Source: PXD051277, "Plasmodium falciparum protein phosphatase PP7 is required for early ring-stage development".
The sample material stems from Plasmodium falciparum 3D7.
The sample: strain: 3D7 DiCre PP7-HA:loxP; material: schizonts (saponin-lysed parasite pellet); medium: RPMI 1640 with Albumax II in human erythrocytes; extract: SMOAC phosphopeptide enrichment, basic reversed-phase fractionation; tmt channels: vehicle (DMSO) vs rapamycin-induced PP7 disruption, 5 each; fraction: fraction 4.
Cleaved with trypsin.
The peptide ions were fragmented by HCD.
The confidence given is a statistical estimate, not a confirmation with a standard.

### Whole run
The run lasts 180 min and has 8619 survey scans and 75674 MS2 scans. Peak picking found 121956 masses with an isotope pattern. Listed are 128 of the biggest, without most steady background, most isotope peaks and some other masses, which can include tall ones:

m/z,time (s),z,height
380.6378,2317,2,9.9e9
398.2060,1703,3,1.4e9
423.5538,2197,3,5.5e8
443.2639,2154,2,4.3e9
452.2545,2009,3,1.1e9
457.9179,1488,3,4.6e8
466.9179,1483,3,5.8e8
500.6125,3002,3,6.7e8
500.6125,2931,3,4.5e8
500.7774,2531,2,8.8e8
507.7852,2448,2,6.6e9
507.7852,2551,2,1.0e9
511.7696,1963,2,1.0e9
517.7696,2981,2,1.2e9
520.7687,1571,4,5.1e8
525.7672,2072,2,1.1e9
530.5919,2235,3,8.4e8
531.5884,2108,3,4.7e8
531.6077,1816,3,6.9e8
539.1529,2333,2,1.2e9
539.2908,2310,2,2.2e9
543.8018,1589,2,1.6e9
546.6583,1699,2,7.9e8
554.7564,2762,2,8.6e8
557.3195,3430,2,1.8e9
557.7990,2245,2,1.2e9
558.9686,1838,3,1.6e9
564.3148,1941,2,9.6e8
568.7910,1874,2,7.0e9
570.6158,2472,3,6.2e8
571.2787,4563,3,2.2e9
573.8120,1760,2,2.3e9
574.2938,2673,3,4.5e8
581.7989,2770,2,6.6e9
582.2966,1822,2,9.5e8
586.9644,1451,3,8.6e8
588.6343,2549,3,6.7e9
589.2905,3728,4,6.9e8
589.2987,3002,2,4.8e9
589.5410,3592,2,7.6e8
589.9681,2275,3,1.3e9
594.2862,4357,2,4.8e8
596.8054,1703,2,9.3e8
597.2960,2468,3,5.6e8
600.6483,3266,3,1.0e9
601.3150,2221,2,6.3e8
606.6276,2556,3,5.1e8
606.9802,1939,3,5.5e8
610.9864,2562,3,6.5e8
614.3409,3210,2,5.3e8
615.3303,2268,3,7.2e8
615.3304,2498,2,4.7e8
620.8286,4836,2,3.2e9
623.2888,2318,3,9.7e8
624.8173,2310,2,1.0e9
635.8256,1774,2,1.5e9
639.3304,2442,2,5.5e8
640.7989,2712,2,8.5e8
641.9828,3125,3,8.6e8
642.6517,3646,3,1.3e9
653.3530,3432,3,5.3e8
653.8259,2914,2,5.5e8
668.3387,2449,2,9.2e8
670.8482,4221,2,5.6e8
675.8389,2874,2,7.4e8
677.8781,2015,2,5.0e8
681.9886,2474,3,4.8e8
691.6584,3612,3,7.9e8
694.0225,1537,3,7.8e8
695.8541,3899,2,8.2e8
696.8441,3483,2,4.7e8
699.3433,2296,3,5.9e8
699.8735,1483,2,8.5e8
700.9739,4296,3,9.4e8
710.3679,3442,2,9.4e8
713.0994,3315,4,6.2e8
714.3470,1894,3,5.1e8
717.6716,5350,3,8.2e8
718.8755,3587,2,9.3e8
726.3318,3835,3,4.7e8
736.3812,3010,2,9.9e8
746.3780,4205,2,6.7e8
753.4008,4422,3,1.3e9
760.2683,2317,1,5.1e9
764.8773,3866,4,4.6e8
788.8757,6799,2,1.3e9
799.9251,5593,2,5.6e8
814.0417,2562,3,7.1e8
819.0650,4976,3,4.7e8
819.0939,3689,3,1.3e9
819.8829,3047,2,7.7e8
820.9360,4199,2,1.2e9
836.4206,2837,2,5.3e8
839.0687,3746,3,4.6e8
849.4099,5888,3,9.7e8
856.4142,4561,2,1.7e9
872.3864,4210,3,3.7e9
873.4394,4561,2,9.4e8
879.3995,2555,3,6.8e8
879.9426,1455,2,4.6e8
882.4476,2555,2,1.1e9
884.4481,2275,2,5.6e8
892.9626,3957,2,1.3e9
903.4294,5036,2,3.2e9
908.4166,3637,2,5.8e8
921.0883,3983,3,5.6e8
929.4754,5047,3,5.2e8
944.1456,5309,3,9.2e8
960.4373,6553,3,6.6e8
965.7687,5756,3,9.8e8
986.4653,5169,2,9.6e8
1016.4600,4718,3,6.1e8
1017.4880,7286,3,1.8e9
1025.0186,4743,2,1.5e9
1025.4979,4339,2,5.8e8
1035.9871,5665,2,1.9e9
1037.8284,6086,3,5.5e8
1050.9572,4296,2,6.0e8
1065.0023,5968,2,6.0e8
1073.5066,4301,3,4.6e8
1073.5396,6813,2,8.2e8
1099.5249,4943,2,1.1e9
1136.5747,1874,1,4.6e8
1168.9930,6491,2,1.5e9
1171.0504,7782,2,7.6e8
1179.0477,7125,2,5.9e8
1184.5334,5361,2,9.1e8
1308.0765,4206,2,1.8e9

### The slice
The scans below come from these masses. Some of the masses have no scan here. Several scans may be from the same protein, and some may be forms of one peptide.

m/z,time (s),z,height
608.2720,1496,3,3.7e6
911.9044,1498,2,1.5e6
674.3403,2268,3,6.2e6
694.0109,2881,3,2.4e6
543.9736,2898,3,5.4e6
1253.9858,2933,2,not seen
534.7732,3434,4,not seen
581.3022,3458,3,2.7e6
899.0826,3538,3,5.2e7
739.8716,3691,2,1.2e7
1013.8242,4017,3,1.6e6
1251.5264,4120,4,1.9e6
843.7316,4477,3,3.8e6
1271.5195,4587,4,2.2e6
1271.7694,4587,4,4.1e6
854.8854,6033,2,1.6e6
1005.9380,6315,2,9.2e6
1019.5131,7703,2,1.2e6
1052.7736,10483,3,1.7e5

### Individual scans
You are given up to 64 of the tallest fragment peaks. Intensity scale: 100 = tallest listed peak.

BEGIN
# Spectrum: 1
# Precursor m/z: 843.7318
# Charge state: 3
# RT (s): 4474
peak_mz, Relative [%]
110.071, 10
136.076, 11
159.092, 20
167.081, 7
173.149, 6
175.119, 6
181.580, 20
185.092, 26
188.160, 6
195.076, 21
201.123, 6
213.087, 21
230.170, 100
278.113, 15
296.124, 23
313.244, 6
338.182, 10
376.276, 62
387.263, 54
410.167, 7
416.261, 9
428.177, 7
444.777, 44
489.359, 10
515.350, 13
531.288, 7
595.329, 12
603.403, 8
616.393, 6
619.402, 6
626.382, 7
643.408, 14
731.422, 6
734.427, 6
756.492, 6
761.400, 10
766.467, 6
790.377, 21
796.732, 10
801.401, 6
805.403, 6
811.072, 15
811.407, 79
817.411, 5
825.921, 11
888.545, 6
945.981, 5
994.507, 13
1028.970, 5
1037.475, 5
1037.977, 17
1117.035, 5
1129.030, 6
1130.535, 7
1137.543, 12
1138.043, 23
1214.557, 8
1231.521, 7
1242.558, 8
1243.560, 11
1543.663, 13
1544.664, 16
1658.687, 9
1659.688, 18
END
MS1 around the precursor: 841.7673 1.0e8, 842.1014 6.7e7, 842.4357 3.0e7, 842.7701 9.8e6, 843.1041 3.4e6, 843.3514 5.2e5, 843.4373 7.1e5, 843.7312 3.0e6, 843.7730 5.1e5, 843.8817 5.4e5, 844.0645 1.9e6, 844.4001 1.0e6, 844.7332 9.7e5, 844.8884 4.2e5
Top hit: [Acetyl]-S[Phospho]TTNPTRETTEWDDLQRK[TMT6plex], long shot, 30%; [Acetyl]-ST[Phospho]TNPTRETTEWDDLQRK[TMT6plex], long shot, 20%; [Acetyl]-STT[Phospho]NPTRETTEWDDLQRK[TMT6plex], long shot, 10%; [Acetyl]-STTNPTRETT[Phospho]EWDDLQRK[TMT6plex], long shot, 10%
Marked peaks under the best match:
Imm-W	159.092
b2-H3PO4	213.087
whole tag	230.170
y1	376.276
y4++	387.263
b4-H3PO4	428.177
y5++	444.777
y2-NH3	515.350
y7++	595.329
y3-NH3	643.408
y4-NH3	756.492
p-H3PO4+++	811.072
y5	888.545
b11-H3PO4	1242.558
b11-H3PO4 13C	1243.560
b13-H3PO4	1543.663
b13-H3PO4 13C	1544.664
b14-H3PO4	1658.687
b14-H3PO4 13C	1659.688

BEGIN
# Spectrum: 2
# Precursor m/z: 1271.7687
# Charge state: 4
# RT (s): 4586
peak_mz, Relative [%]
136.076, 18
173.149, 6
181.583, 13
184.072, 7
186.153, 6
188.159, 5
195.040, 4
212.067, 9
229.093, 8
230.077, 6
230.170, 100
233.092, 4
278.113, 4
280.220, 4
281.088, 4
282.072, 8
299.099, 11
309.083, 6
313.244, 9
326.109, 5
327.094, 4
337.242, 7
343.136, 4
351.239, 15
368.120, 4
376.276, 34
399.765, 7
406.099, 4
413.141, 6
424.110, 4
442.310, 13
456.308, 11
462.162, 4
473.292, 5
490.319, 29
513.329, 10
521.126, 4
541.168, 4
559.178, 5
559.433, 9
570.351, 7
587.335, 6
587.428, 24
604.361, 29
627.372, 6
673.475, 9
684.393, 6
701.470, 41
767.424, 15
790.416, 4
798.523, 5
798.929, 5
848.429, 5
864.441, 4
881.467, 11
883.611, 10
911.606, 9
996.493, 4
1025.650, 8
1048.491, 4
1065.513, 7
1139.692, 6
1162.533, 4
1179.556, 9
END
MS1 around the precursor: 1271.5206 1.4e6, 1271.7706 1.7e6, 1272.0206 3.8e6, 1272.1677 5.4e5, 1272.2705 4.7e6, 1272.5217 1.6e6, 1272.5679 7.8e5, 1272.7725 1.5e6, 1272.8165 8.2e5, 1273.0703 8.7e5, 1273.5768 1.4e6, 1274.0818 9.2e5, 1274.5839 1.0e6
Top hit: [TMT6plex]-K[TMT6plex]NPLNNNNNDDDDNNNDDNNNNYNS[Phospho]DNYNS[Phospho]DNYNNK[TMT6plex] selected as M+1, toss-up, 55%; [TMT6plex]-K[TMT6plex]NPLNNNNNDDDDNNNDDNNNNY[Phospho]NSDNYNS[Phospho]DNYNNK[TMT6plex] selected as M+1, long shot, 25%; [TMT6plex]-K[TMT6plex]NPLNNNNNDDDDNNNDDNNNNYNSDNY[Phospho]NS[Phospho]DNYNNK[TMT6plex] selected as M+1, long shot, 10%
Marked peaks under the best match:
Imm-Y	136.076
int. NN	229.093
int. ND	230.077
whole tag	230.170
int. NY	278.113
int. NNN	343.136
b2++	351.239
y1	376.276
b3++	399.765
b4++	456.308
y2-NH3	473.292
y2	490.319
b5++	513.329
a1	559.433
b6++	570.351
y3-NH3	587.335
b1	587.428
y3	604.361
b7++	627.372
a2	673.475
b8++	684.393
b2	701.470
y4	767.424
b10-NH3++	790.416
b3	798.523
b10++	798.929
y5-NH3	864.441
y5	881.467
a4	883.611
b4	911.606
y6	996.493
b5	1025.650
y7-H3PO4	1065.513
b6	1139.692
y8-H3PO4	1179.556

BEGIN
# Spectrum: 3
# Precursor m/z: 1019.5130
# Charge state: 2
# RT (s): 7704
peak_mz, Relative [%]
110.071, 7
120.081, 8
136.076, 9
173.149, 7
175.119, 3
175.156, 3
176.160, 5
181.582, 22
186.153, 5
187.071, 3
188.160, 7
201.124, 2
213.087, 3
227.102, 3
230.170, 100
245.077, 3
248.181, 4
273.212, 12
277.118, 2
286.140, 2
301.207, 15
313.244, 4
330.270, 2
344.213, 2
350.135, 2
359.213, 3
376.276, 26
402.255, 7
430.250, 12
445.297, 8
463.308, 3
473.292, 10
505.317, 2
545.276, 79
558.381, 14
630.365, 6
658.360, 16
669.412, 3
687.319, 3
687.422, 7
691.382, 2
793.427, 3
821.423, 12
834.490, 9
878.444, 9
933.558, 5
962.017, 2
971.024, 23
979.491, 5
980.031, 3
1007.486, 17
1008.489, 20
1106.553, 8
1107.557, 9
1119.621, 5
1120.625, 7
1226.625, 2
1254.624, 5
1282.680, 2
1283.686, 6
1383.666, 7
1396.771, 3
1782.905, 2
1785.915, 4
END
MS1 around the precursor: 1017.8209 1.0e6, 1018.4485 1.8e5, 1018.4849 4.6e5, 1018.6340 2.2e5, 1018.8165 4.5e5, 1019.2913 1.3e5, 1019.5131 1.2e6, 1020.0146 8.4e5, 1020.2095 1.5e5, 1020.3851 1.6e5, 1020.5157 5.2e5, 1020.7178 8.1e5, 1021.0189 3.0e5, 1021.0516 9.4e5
Top hit: [TMT6plex]-AEDIYGEVFEIS[Phospho]K[TMT6plex], near certain, 99%
Marked peaks:
Imm-F	120.081
Imm-Y	136.076
int. GE	187.071
whole tag	230.170
int. ED	245.077
a1	273.212
int. FE	277.118
int. GEV	286.140
b1	301.207
int. YGE	350.135
y1	376.276
a2	402.255
b2	430.250
y2-H3PO4	445.297
b3	545.276
y3-H3PO4	558.381
a4	630.365
b4	658.360
y4-H3PO4	687.422
a5	793.427
b5	821.423
y5-H3PO4	834.490
b6	878.444
y6-H3PO4	933.558
a7	979.491
b7	1007.486
b7 13C	1008.489
b8	1106.553
b8 13C	1107.557
y8-H3PO4	1119.621
y8-H3PO4 13C	1120.625
y9-H3PO4	1282.680

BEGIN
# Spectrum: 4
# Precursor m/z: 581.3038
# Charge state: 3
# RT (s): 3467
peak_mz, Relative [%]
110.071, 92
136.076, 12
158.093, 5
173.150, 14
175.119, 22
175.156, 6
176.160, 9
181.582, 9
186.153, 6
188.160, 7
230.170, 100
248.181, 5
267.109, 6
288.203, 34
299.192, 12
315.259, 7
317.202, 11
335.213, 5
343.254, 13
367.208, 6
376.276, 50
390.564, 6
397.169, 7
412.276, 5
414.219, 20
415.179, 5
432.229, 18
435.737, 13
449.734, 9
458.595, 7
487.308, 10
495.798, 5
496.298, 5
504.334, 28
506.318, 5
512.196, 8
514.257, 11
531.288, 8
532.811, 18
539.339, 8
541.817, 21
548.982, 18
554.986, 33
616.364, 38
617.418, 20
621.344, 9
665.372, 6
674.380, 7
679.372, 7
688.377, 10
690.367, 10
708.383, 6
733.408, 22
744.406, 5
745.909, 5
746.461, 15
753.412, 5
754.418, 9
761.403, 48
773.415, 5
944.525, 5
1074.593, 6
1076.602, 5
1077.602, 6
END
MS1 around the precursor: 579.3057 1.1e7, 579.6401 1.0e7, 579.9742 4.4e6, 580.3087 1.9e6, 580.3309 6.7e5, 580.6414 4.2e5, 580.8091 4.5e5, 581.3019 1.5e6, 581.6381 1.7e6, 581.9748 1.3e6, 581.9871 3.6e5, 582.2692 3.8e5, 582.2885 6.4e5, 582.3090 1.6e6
Top hit: [TMT6plex]-IYDS[Phospho]AHEIQK[TMT6plex], near certain, 99%
Marked peaks:
Imm-H	110.071
Imm-Y	136.076
whole tag	230.170
a1	315.259
b1	343.254
y1	376.276
b6-H3PO4++	449.734
y2-NH3	487.308
y2	504.334
b2	506.318
b7-H3PO4++	514.257
y3	617.418
b3	621.344
b4-H3PO4	690.367
y4	746.461
b5-H3PO4	761.403

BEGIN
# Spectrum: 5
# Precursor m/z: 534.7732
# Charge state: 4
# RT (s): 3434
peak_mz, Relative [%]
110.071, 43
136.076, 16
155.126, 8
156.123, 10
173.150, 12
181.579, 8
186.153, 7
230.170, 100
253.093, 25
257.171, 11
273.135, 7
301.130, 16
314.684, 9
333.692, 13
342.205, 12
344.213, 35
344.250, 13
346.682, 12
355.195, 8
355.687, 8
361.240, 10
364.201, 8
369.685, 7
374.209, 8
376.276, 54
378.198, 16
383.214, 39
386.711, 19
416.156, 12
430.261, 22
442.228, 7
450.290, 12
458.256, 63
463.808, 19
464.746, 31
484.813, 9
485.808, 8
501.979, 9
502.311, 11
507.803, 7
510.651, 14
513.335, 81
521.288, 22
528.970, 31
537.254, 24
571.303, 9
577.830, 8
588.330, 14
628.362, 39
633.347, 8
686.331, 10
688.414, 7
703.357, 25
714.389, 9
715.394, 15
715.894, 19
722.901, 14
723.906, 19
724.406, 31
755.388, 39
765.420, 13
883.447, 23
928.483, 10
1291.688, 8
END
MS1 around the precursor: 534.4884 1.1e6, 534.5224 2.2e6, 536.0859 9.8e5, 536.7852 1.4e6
Top hit: [TMT6plex]-NNIS[Phospho]DQIIYHDHK[TMT6plex] selected as M+1, near certain, 99%
Marked peaks:
Imm-H	110.071
Imm-Y	136.076
whole tag	230.170
int. HD	253.093
y2++	257.171
int. YH-CO	273.135
int. YH	301.130
y3++	314.684
b1	344.213
y4-H2O++	374.209
y1	376.276
y4++	383.214
int. YHD	416.156
a2	430.261
b2	458.256
y5++	464.746
y2	513.335
y6++	521.288
y7++	577.830
y3	628.362
y8-NH3++	633.347
b5-H3PO4	755.388
y4	765.420
b6-H3PO4	883.447
y5	928.483

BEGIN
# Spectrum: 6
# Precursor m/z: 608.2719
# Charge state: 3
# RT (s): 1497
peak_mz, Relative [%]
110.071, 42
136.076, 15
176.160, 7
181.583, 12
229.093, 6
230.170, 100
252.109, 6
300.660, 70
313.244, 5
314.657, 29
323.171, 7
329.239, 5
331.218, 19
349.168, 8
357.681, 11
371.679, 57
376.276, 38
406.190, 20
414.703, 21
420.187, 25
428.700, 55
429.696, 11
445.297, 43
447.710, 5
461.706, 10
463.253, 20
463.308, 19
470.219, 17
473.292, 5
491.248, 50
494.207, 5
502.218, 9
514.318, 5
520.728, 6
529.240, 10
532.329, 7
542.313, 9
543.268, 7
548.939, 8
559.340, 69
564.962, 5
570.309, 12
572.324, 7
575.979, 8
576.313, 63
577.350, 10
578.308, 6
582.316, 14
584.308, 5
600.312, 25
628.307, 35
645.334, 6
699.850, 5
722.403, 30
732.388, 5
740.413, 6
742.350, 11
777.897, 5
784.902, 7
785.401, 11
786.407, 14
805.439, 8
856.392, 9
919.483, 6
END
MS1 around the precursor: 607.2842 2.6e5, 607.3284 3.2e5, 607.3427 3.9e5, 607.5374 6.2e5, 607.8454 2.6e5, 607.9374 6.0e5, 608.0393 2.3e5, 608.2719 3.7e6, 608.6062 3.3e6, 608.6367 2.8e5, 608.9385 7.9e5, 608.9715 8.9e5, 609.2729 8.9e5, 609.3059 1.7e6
Top hit: [TMT6plex]-TC[Carbamidomethyl]HNNM[Oxidation]YNS[Phospho]K[TMT6plex], very likely, 95%
Marked peaks:
Imm-H	110.071
Imm-Y	136.076
int. NN	229.093
whole tag	230.170
int. HN	252.109
b3++	314.657
b1	331.218
b4++	371.679
y1	376.276
b5-NH3++	420.187
b5++	428.700
y2-H3PO4	445.297
a2	463.253
b2	491.248
b6++	502.218
y3-H3PO4	559.340
a3	600.312
b3	628.307
y4-H3PO4	722.403
b4	742.350
b5	856.392

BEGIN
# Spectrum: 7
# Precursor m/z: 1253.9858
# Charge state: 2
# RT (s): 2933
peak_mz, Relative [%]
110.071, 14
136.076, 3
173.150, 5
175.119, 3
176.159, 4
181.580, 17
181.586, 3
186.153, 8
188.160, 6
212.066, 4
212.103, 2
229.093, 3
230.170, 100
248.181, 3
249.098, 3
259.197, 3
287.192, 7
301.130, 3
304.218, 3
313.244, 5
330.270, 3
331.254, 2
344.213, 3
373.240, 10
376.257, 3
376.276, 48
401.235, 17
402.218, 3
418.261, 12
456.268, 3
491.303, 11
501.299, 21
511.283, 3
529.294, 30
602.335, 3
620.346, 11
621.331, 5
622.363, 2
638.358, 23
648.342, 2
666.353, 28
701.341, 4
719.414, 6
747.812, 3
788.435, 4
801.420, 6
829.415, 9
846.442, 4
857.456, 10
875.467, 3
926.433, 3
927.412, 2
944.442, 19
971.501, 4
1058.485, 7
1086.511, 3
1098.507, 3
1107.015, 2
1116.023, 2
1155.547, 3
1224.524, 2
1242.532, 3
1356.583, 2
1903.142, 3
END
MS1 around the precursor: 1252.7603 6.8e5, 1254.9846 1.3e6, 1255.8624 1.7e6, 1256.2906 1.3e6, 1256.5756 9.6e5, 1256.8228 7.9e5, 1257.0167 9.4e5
Top hit: [TMT6plex]-GNQHYDNS[Phospho]DNS[Phospho]S[Phospho]VEDK[TMT6plex], very likely, 95%
Marked peaks:
Imm-H	110.071
Imm-Y	136.076
whole tag	230.170
a1	259.197
b1	287.192
int. HY	301.130
a2	373.240
y1	376.276
b2	401.235
y2	491.303
a3	501.299
b3-H2O	511.283
b3	529.294
y3-H2O	602.335
y3	620.346
a4	638.358
b4-H2O	648.342
b4	666.353
y4	719.414
y5-H3PO4	788.435
a5	801.420
b5	829.415
b6-H2O	926.433
b6-NH3	927.412
b6	944.442
b7	1058.485
b9-H3PO4	1242.532
b10-H3PO4	1356.583

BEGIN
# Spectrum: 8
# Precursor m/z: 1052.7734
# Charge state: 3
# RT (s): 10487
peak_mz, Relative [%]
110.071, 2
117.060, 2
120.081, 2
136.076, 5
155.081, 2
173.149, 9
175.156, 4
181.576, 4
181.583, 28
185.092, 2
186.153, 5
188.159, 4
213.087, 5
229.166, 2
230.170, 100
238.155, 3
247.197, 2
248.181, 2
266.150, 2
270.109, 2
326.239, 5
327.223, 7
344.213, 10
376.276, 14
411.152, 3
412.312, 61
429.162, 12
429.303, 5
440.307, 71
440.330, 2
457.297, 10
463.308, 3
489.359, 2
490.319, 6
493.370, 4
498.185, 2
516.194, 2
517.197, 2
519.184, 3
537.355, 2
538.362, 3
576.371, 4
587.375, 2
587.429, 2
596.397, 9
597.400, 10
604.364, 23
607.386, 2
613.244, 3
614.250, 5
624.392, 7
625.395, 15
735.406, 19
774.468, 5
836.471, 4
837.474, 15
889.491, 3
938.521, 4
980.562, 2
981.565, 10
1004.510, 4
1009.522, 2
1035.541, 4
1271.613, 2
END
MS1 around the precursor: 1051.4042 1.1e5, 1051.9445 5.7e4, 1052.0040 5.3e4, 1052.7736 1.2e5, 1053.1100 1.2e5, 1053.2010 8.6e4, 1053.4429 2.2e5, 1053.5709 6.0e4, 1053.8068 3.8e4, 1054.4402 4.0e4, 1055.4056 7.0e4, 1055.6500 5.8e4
Top hit: [TMT6plex]-NLFMPGDNT[Phospho]S[Phospho]IY[Phospho]DNTDDGINNK[TMT6plex], long shot, 25%; [TMT6plex]-NLFMPGDNT[Phospho]S[Phospho]IYDNT[Phospho]DDGINNK[TMT6plex], long shot, 20%; [TMT6plex]-NLFMPGDNTS[Phospho]IY[Phospho]DNT[Phospho]DDGINNK[TMT6plex], long shot, 20%; [TMT6plex]-NLFMPGDNT[Phospho]SIY[Phospho]DNT[Phospho]DDGINNK[TMT6plex], long shot, 15%
Marked peaks under the best match:
Imm-F	120.081
Imm-Y	136.076
whole tag	230.170
b1	344.213
y1	376.276
a2	429.303
b2	457.297
y2	490.319
a3	576.371
b3	604.364
b4	735.406
y5	774.468
b7	1004.510

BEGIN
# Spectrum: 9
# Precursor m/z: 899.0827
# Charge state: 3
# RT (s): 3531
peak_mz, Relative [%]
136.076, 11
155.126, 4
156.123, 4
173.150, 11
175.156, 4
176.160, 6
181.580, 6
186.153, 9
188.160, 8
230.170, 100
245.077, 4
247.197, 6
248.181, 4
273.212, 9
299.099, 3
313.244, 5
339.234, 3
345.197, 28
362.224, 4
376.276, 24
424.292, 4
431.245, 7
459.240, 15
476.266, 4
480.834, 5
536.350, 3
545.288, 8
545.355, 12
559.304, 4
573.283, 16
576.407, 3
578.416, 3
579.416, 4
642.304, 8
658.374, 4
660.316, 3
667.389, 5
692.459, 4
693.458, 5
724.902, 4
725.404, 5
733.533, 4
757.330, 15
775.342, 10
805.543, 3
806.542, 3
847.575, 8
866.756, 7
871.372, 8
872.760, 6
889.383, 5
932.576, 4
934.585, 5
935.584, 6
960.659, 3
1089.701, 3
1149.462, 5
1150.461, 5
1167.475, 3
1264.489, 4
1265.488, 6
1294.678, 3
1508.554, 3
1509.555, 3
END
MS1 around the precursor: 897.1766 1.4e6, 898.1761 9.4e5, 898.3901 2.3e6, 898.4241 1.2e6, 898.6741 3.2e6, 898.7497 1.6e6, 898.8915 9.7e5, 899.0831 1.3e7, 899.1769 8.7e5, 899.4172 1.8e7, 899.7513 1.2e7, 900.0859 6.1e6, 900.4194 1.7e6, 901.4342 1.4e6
Top hit: [TMT6plex]-DNNS[Phospho]DNYDDEDELNK[TMT6plex]K[TMT6plex], likely, 70%; [TMT6plex]-DNNSDNY[Phospho]DDEDELNK[TMT6plex]K[TMT6plex], long shot, 25%
Marked peaks under the best match:
Imm-Y	136.076
whole tag	230.170
int. DE	245.077
b1	345.197
y1	376.276
y3++	424.292
a2	431.245
b2	459.240
y4++	480.834
y5-H2O++	536.350
a3	545.288
y5++	545.355
b3	573.283
b4-H3PO4	642.304
y7++	667.389
y8++	724.902
y8++ 13C	725.404
y2	733.533
b5-H3PO4	757.330
y3	847.575
b6-H3PO4	871.372
y4	960.659
y5	1089.701
b8-H3PO4	1149.462
b8-H3PO4 13C	1150.461
b9-H3PO4	1264.489
b9-H3PO4 13C	1265.488
b11-H3PO4	1508.554
b11-H3PO4 13C	1509.555

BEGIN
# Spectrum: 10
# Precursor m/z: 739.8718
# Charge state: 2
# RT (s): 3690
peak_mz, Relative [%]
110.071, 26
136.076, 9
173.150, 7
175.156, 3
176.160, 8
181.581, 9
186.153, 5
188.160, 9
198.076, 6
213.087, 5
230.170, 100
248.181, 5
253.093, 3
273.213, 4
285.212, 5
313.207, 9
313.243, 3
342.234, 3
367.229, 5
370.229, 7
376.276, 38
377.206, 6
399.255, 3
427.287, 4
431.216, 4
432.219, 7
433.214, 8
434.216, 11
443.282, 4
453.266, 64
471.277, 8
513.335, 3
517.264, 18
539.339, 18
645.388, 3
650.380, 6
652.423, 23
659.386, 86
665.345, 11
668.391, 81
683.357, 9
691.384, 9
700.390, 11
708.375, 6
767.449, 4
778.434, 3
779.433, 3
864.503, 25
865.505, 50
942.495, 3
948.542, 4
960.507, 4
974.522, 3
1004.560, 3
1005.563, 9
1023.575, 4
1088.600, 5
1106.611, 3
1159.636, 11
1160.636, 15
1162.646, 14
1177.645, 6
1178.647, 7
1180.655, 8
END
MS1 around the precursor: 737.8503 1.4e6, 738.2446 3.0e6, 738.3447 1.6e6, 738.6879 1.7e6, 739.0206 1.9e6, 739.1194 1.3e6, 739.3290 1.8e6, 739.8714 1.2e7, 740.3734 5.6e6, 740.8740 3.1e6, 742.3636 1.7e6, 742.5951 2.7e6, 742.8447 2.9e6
Top hit: [TMT6plex]-M[Oxidation]GT[Phospho]PDIYK[TMT6plex], near certain, 99%
Marked peaks:
Imm-Y	136.076
whole tag	230.170
b2-CH4SO	370.229
y1	376.276
b1	377.206
b3-H3PO4	517.264
y2	539.339
y3	652.423
y4	767.449
y5	864.503
y7-H3PO4	1004.560

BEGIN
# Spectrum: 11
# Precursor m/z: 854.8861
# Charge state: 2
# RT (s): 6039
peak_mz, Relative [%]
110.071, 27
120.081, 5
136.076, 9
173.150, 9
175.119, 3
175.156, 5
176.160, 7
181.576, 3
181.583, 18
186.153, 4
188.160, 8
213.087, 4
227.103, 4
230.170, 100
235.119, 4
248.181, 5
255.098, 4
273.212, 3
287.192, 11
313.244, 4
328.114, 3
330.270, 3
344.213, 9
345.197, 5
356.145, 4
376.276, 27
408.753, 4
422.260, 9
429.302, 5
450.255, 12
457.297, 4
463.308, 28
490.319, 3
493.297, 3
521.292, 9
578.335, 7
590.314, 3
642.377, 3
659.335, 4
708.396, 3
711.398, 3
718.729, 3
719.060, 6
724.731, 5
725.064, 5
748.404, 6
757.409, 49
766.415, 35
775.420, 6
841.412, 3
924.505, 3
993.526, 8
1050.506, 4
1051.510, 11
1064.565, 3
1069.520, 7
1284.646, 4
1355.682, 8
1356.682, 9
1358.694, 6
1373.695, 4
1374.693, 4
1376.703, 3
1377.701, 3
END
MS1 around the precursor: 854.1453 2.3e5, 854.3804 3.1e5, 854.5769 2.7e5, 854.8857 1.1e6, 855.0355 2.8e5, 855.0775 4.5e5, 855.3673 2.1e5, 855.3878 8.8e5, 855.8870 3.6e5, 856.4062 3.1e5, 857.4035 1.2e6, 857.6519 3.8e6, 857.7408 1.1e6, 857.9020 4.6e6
Top hit: [TMT6plex]-GYAS[Phospho]S[Phospho]YLDSK[TMT6plex], toss-up, 60%; [TMT6plex]-GYAS[Phospho]SY[Phospho]LDSK[TMT6plex], long shot, 25%; [TMT6plex]-GYASS[Phospho]Y[Phospho]LDSK[TMT6plex], long shot, 15%
Marked peaks under the best match:
Imm-Y	136.076
whole tag	230.170
b1	287.192
y1	376.276
a2	422.260
b2	450.255
y2	463.308
a3	493.297
b3	521.292
y3	578.335
b4-H3PO4	590.314

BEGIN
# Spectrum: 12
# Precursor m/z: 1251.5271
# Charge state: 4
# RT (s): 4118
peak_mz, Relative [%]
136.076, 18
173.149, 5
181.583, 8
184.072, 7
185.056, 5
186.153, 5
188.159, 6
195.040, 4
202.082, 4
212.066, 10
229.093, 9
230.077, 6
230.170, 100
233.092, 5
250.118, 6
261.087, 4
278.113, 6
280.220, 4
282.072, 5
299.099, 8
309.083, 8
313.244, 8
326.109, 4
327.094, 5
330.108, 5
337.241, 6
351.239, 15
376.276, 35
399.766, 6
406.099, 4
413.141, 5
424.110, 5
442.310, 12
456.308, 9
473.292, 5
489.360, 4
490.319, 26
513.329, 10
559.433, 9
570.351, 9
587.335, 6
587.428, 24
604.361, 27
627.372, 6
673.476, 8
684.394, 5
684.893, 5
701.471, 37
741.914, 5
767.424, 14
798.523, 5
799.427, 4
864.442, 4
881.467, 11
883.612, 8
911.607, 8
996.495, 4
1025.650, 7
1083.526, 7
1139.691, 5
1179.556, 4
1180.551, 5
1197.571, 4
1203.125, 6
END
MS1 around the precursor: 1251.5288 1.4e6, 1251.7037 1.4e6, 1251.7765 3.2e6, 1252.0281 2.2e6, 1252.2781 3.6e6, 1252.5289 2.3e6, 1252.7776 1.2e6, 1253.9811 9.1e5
Top hit: [TMT6plex]-K[TMT6plex]NPLNNNNNDDDDNNNDDNNNNYNS[Phospho]DNYNSDNYNNK[TMT6plex], toss-up, 50%; [TMT6plex]-K[TMT6plex]NPLNNNNNDDDDNNNDDNNNNY[Phospho]NSDNYNSDNYNNK[TMT6plex], long shot, 25%; [TMT6plex]-K[TMT6plex]NPLNNNNNDDDDNNNDDNNNNYNSDNY[Phospho]NSDNYNNK[TMT6plex], long shot, 10%
Marked peaks under the best match:
Imm-Y	136.076
int. NS-H2O	184.072
int. NS	202.082
int. NN	229.093
int. ND	230.077
whole tag	230.170
int. NY-CO	250.118
int. NY	278.113
b2++	351.239
y1	376.276
b3++	399.766
b4++	456.308
y2-NH3	473.292
y2	490.319
b5++	513.329
a1	559.433
b6++	570.351
y3-NH3	587.335
b1	587.428
y3	604.361
b7++	627.372
a2	673.476
b8++	684.394
b8++ 13C	684.893
b2	701.471
y4	767.424
b3	798.523
y5-NH3	864.442
y5	881.467
a4	883.612
b4	911.607
y6	996.495
b5	1025.650
y7	1083.526
b6	1139.691
y8-H2O	1179.556
y8-NH3	1180.551
y8	1197.571

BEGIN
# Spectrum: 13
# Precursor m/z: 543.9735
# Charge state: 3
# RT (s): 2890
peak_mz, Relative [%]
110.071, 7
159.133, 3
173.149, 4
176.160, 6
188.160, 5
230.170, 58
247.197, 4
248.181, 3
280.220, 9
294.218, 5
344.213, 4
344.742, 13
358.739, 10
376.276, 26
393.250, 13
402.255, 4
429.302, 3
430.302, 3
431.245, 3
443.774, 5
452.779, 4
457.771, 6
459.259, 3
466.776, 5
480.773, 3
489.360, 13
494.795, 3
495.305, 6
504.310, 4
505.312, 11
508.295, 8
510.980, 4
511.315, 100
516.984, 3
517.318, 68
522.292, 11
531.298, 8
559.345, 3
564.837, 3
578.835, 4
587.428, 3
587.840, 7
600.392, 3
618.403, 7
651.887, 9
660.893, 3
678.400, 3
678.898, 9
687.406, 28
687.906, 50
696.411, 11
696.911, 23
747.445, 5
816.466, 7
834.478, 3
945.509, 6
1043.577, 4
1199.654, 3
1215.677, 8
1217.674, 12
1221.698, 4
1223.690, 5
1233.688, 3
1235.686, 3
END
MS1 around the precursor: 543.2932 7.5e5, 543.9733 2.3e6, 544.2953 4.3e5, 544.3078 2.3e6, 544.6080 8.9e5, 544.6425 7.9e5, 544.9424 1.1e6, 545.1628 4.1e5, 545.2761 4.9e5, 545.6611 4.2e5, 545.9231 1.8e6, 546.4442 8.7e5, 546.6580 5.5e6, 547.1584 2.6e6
Top hit: [TMT6plex]-K[TMT6plex]ES[Phospho]EEIK[TMT6plex], near certain, 99%
Marked peaks:
whole tag	230.170
b1++	294.218
b2++	358.739
y1	376.276
b3-H3PO4++	393.250
b4-H3PO4++	457.771
y2	489.360
p-H3PO4+++	511.315
b5-H3PO4++	522.292
b6-H3PO4++	578.835
b1	587.428
y3-H2O	600.392
y3	618.403
y4	747.445
y5-H3PO4	816.466
y6-H3PO4	945.509
b5-H3PO4	1043.577

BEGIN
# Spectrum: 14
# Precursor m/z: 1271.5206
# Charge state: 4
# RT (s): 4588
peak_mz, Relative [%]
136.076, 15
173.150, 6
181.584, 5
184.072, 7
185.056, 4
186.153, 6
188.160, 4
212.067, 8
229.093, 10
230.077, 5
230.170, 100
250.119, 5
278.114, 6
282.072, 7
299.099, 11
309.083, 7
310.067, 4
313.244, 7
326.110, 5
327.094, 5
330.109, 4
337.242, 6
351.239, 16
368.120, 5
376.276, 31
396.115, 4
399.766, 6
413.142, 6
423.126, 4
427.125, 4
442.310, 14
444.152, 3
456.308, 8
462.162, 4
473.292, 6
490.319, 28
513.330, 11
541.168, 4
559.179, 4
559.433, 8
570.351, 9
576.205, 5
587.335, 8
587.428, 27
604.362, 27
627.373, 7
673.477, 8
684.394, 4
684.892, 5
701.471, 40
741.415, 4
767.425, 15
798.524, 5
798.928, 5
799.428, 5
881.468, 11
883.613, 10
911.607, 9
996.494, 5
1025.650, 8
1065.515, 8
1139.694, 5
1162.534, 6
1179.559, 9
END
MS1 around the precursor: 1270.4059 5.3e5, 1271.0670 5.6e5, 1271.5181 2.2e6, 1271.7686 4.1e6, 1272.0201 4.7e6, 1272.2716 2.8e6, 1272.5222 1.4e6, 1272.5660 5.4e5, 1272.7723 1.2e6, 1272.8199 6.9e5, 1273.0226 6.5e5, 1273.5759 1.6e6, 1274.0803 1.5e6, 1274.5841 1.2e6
Top hit: [TMT6plex]-K[TMT6plex]NPLNNNNNDDDDNNNDDNNNNYNS[Phospho]DNYNS[Phospho]DNYNNK[TMT6plex], toss-up, 60%; [TMT6plex]-K[TMT6plex]NPLNNNNNDDDDNNNDDNNNNY[Phospho]NSDNYNS[Phospho]DNYNNK[TMT6plex], long shot, 25%; [TMT6plex]-K[TMT6plex]NPLNNNNNDDDDNNNDDNNNNYNSDNY[Phospho]NS[Phospho]DNYNNK[TMT6plex], long shot, 10%
Marked peaks under the best match:
Imm-Y	136.076
int. NN	229.093
int. ND	230.077
whole tag	230.170
int. NY-CO	250.119
int. NY	278.114
b2++	351.239
y1	376.276
b3++	399.766
b4++	456.308
y2-NH3	473.292
y2	490.319
b5++	513.330
a1	559.433
b6++	570.351
y3-NH3	587.335
b1	587.428
y3	604.362
b7++	627.373
a2	673.477
b8++	684.394
b8++ 13C	684.892
b2	701.471
b9++	741.415
y4	767.425
b3	798.524
b10++	798.928
b10++ 13C	799.428
y5	881.468
a4	883.613
b4	911.607
y6	996.494
b5	1025.650
y7-H3PO4	1065.515
b6	1139.694
y8-H3PO4	1179.559

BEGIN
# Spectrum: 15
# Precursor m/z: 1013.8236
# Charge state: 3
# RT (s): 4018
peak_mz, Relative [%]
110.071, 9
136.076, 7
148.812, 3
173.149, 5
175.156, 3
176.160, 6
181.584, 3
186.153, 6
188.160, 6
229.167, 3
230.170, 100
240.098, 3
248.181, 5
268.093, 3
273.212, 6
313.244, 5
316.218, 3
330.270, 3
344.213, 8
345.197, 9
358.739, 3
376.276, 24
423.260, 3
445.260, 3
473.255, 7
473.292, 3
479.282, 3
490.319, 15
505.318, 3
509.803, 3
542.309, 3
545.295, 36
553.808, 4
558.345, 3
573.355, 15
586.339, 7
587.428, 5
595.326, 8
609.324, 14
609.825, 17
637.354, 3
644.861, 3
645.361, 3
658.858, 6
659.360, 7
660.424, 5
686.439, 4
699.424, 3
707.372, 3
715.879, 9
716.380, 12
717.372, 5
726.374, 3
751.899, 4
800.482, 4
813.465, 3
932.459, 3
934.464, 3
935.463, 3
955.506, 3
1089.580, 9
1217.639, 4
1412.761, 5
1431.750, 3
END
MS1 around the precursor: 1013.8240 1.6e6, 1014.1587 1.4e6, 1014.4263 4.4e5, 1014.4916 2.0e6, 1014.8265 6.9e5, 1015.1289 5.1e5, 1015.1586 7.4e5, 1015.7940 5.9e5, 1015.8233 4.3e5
Top hit: [TMT6plex]-K[TMT6plex]EEEDQVNAYSS[Phospho]EQNIM[Oxidation]NK[TMT6plex], toss-up, 40%; [TMT6plex]-K[TMT6plex]EEEDQVNAYS[Phospho]SEQNIM[Oxidation]NK[TMT6plex], long shot, 30%; [TMT6plex]-K[TMT6plex]EEEDQVNAY[Phospho]SSEQNIM[Oxidation]NK[TMT6plex], long shot, 30%
Marked peaks under the best match:
Imm-Y	136.076
whole tag	230.170
b2++	358.739
y1	376.276
b3++	423.260
y2-NH3	473.292
y2	490.319
b5++	545.295
y3-CH4SO	573.355
b1	587.428
b6++	609.324
b6++ 13C	609.825
y3	637.354
b7++	658.858
b7++ 13C	659.360
y4-CH4SO	686.439
b8-NH3++	707.372
b8++	715.879
b8++ 13C	716.380
y5-CH4SO	800.482
b5	1089.580
b6	1217.639

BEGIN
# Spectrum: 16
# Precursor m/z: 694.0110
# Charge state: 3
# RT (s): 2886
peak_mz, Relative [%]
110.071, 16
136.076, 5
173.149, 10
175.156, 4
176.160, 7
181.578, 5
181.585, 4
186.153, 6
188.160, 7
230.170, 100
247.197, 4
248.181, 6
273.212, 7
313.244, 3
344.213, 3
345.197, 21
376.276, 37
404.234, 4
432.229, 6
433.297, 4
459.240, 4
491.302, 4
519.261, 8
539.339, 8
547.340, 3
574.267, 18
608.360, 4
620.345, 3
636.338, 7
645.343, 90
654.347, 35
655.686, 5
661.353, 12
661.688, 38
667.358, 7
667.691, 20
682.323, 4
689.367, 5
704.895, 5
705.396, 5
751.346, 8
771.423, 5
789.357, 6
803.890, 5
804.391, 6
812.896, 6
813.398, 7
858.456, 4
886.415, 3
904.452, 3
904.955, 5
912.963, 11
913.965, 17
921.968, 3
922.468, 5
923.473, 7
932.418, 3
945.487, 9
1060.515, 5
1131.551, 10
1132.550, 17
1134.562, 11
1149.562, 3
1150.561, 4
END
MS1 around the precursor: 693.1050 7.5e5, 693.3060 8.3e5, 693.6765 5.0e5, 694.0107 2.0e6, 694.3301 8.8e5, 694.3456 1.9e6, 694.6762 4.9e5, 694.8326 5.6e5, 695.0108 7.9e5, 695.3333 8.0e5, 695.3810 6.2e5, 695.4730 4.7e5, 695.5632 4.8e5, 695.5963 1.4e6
Top hit: [TMT6plex]-DNDTNFK[TMT6plex]S[Phospho]EDK[TMT6plex], near certain, 98%
Marked peaks:
whole tag	230.170
b1	345.197
y1	376.276
b2	459.240
y2	491.302
b3	574.267
y3	620.345
p-H3PO4+++	661.353
y4-H3PO4	689.367
y8-H3PO4++	704.895
y8-H3PO4++ 13C	705.396
b5	789.357
b10-H3PO4++	803.890
b10-H3PO4++ 13C	804.391

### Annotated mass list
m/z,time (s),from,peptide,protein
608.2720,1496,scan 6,[TMT6plex]-TC[Carbamidomethyl]HNNM[Oxidation]YNS[Phospho]K[TMT6plex],"Phosducin-like protein 1, putative (Q8I3U4)"
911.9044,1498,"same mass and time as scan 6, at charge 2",[TMT6plex]-TC[Carbamidomethyl]HNNM[Oxidation]YNS[Phospho]K[TMT6plex],"Phosducin-like protein 1, putative (Q8I3U4)"
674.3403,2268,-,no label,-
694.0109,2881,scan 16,[TMT6plex]-DNDTNFK[TMT6plex]S[Phospho]EDK[TMT6plex],Uncharacterized protein (C0H4B0)
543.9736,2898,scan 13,[TMT6plex]-K[TMT6plex]ES[Phospho]EEIK[TMT6plex],Uncharacterized protein (C0H4B0)
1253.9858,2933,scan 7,[TMT6plex]-GNQHYDNS[Phospho]DNS[Phospho]S[Phospho]VEDK[TMT6plex],"Phosducin-like protein 1, putative (Q8I3U4)"
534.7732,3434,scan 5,[TMT6plex]-NNIS[Phospho]DQIIYHDHK[TMT6plex] selected as M+1,Uncharacterized protein (C0H4B0)
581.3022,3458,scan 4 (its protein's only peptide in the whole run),[TMT6plex]-IYDS[Phospho]AHEIQK[TMT6plex],"Phosphatidylinositol-4-phosphate 5-kinase, putative (Q8II67) (rests on one peptide)"
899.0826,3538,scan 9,[TMT6plex]-DNNS[Phospho]DNYDDEDELNK[TMT6plex]K[TMT6plex] (site uncertain),"Phosducin-like protein 1, putative (Q8I3U4)"
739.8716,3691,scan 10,[TMT6plex]-M[Oxidation]GT[Phospho]PDIYK[TMT6plex],Uncharacterized protein (C0H4B0)
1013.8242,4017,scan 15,[TMT6plex]-K[TMT6plex]EEEDQVNAYSS[Phospho]EQNIM[Oxidation]NK[TMT6plex] (site uncertain),Uncharacterized protein (C0H4B0)
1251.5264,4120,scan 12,[TMT6plex]-K[TMT6plex]NPLNNNNNDDDDNNNDDNNNNYNS[Phospho]DNYNSDNYNNK[TMT6plex] (site uncertain),"Phosducin-like protein 1, putative (Q8I3U4)"
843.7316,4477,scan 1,[Acetyl]-S[Phospho]TTNPTRETTEWDDLQRK[TMT6plex] (only a guess),"Phosducin-like protein 1, putative (Q8I3U4), if the peptide is right"
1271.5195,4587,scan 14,[TMT6plex]-K[TMT6plex]NPLNNNNNDDDDNNNDDNNNNYNS[Phospho]DNYNS[Phospho]DNYNNK[TMT6plex] (site uncertain),"Phosducin-like protein 1, putative (Q8I3U4)"
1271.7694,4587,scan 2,[TMT6plex]-K[TMT6plex]NPLNNNNNDDDDNNNDDNNNNYNS[Phospho]DNYNS[Phospho]DNYNNK[TMT6plex] selected as M+1 (site uncertain),"Phosducin-like protein 1, putative (Q8I3U4)"
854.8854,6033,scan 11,[TMT6plex]-GYAS[Phospho]S[Phospho]YLDSK[TMT6plex] (site uncertain),"Phosducin-like protein 1, putative (Q8I3U4)"
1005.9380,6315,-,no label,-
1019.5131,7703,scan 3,[TMT6plex]-AEDIYGEVFEIS[Phospho]K[TMT6plex],"Phosducin-like protein 1, putative (Q8I3U4)"
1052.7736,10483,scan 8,[TMT6plex]-NLFMPGDNT[Phospho]S[Phospho]IY[Phospho]DNTDDGINNK[TMT6plex] (only a guess),"Uncharacterized protein (C0H4B0), if the peptide is right"

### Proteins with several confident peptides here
- Scans 2, 3, 6, 7, 9, 11, 12 and 14: 6 peptides of Phosducin-like protein 1, putative (PF3D7_0516400, Q8I3U4). These scans cover residues 89-101, 114-149, 254-279, 299-314 and 320-329 of its 335 residues. Scan 1 may belong here too.
- Scans 5, 10, 13, 15 and 16: 5 peptides of Uncharacterized protein (PF3D7_0417400, C0H4B0). These scans cover residues 1106-1112, 4246-4253, 4477-4500 and 6627-6645 of its 6769 residues. Scan 8 may belong here too.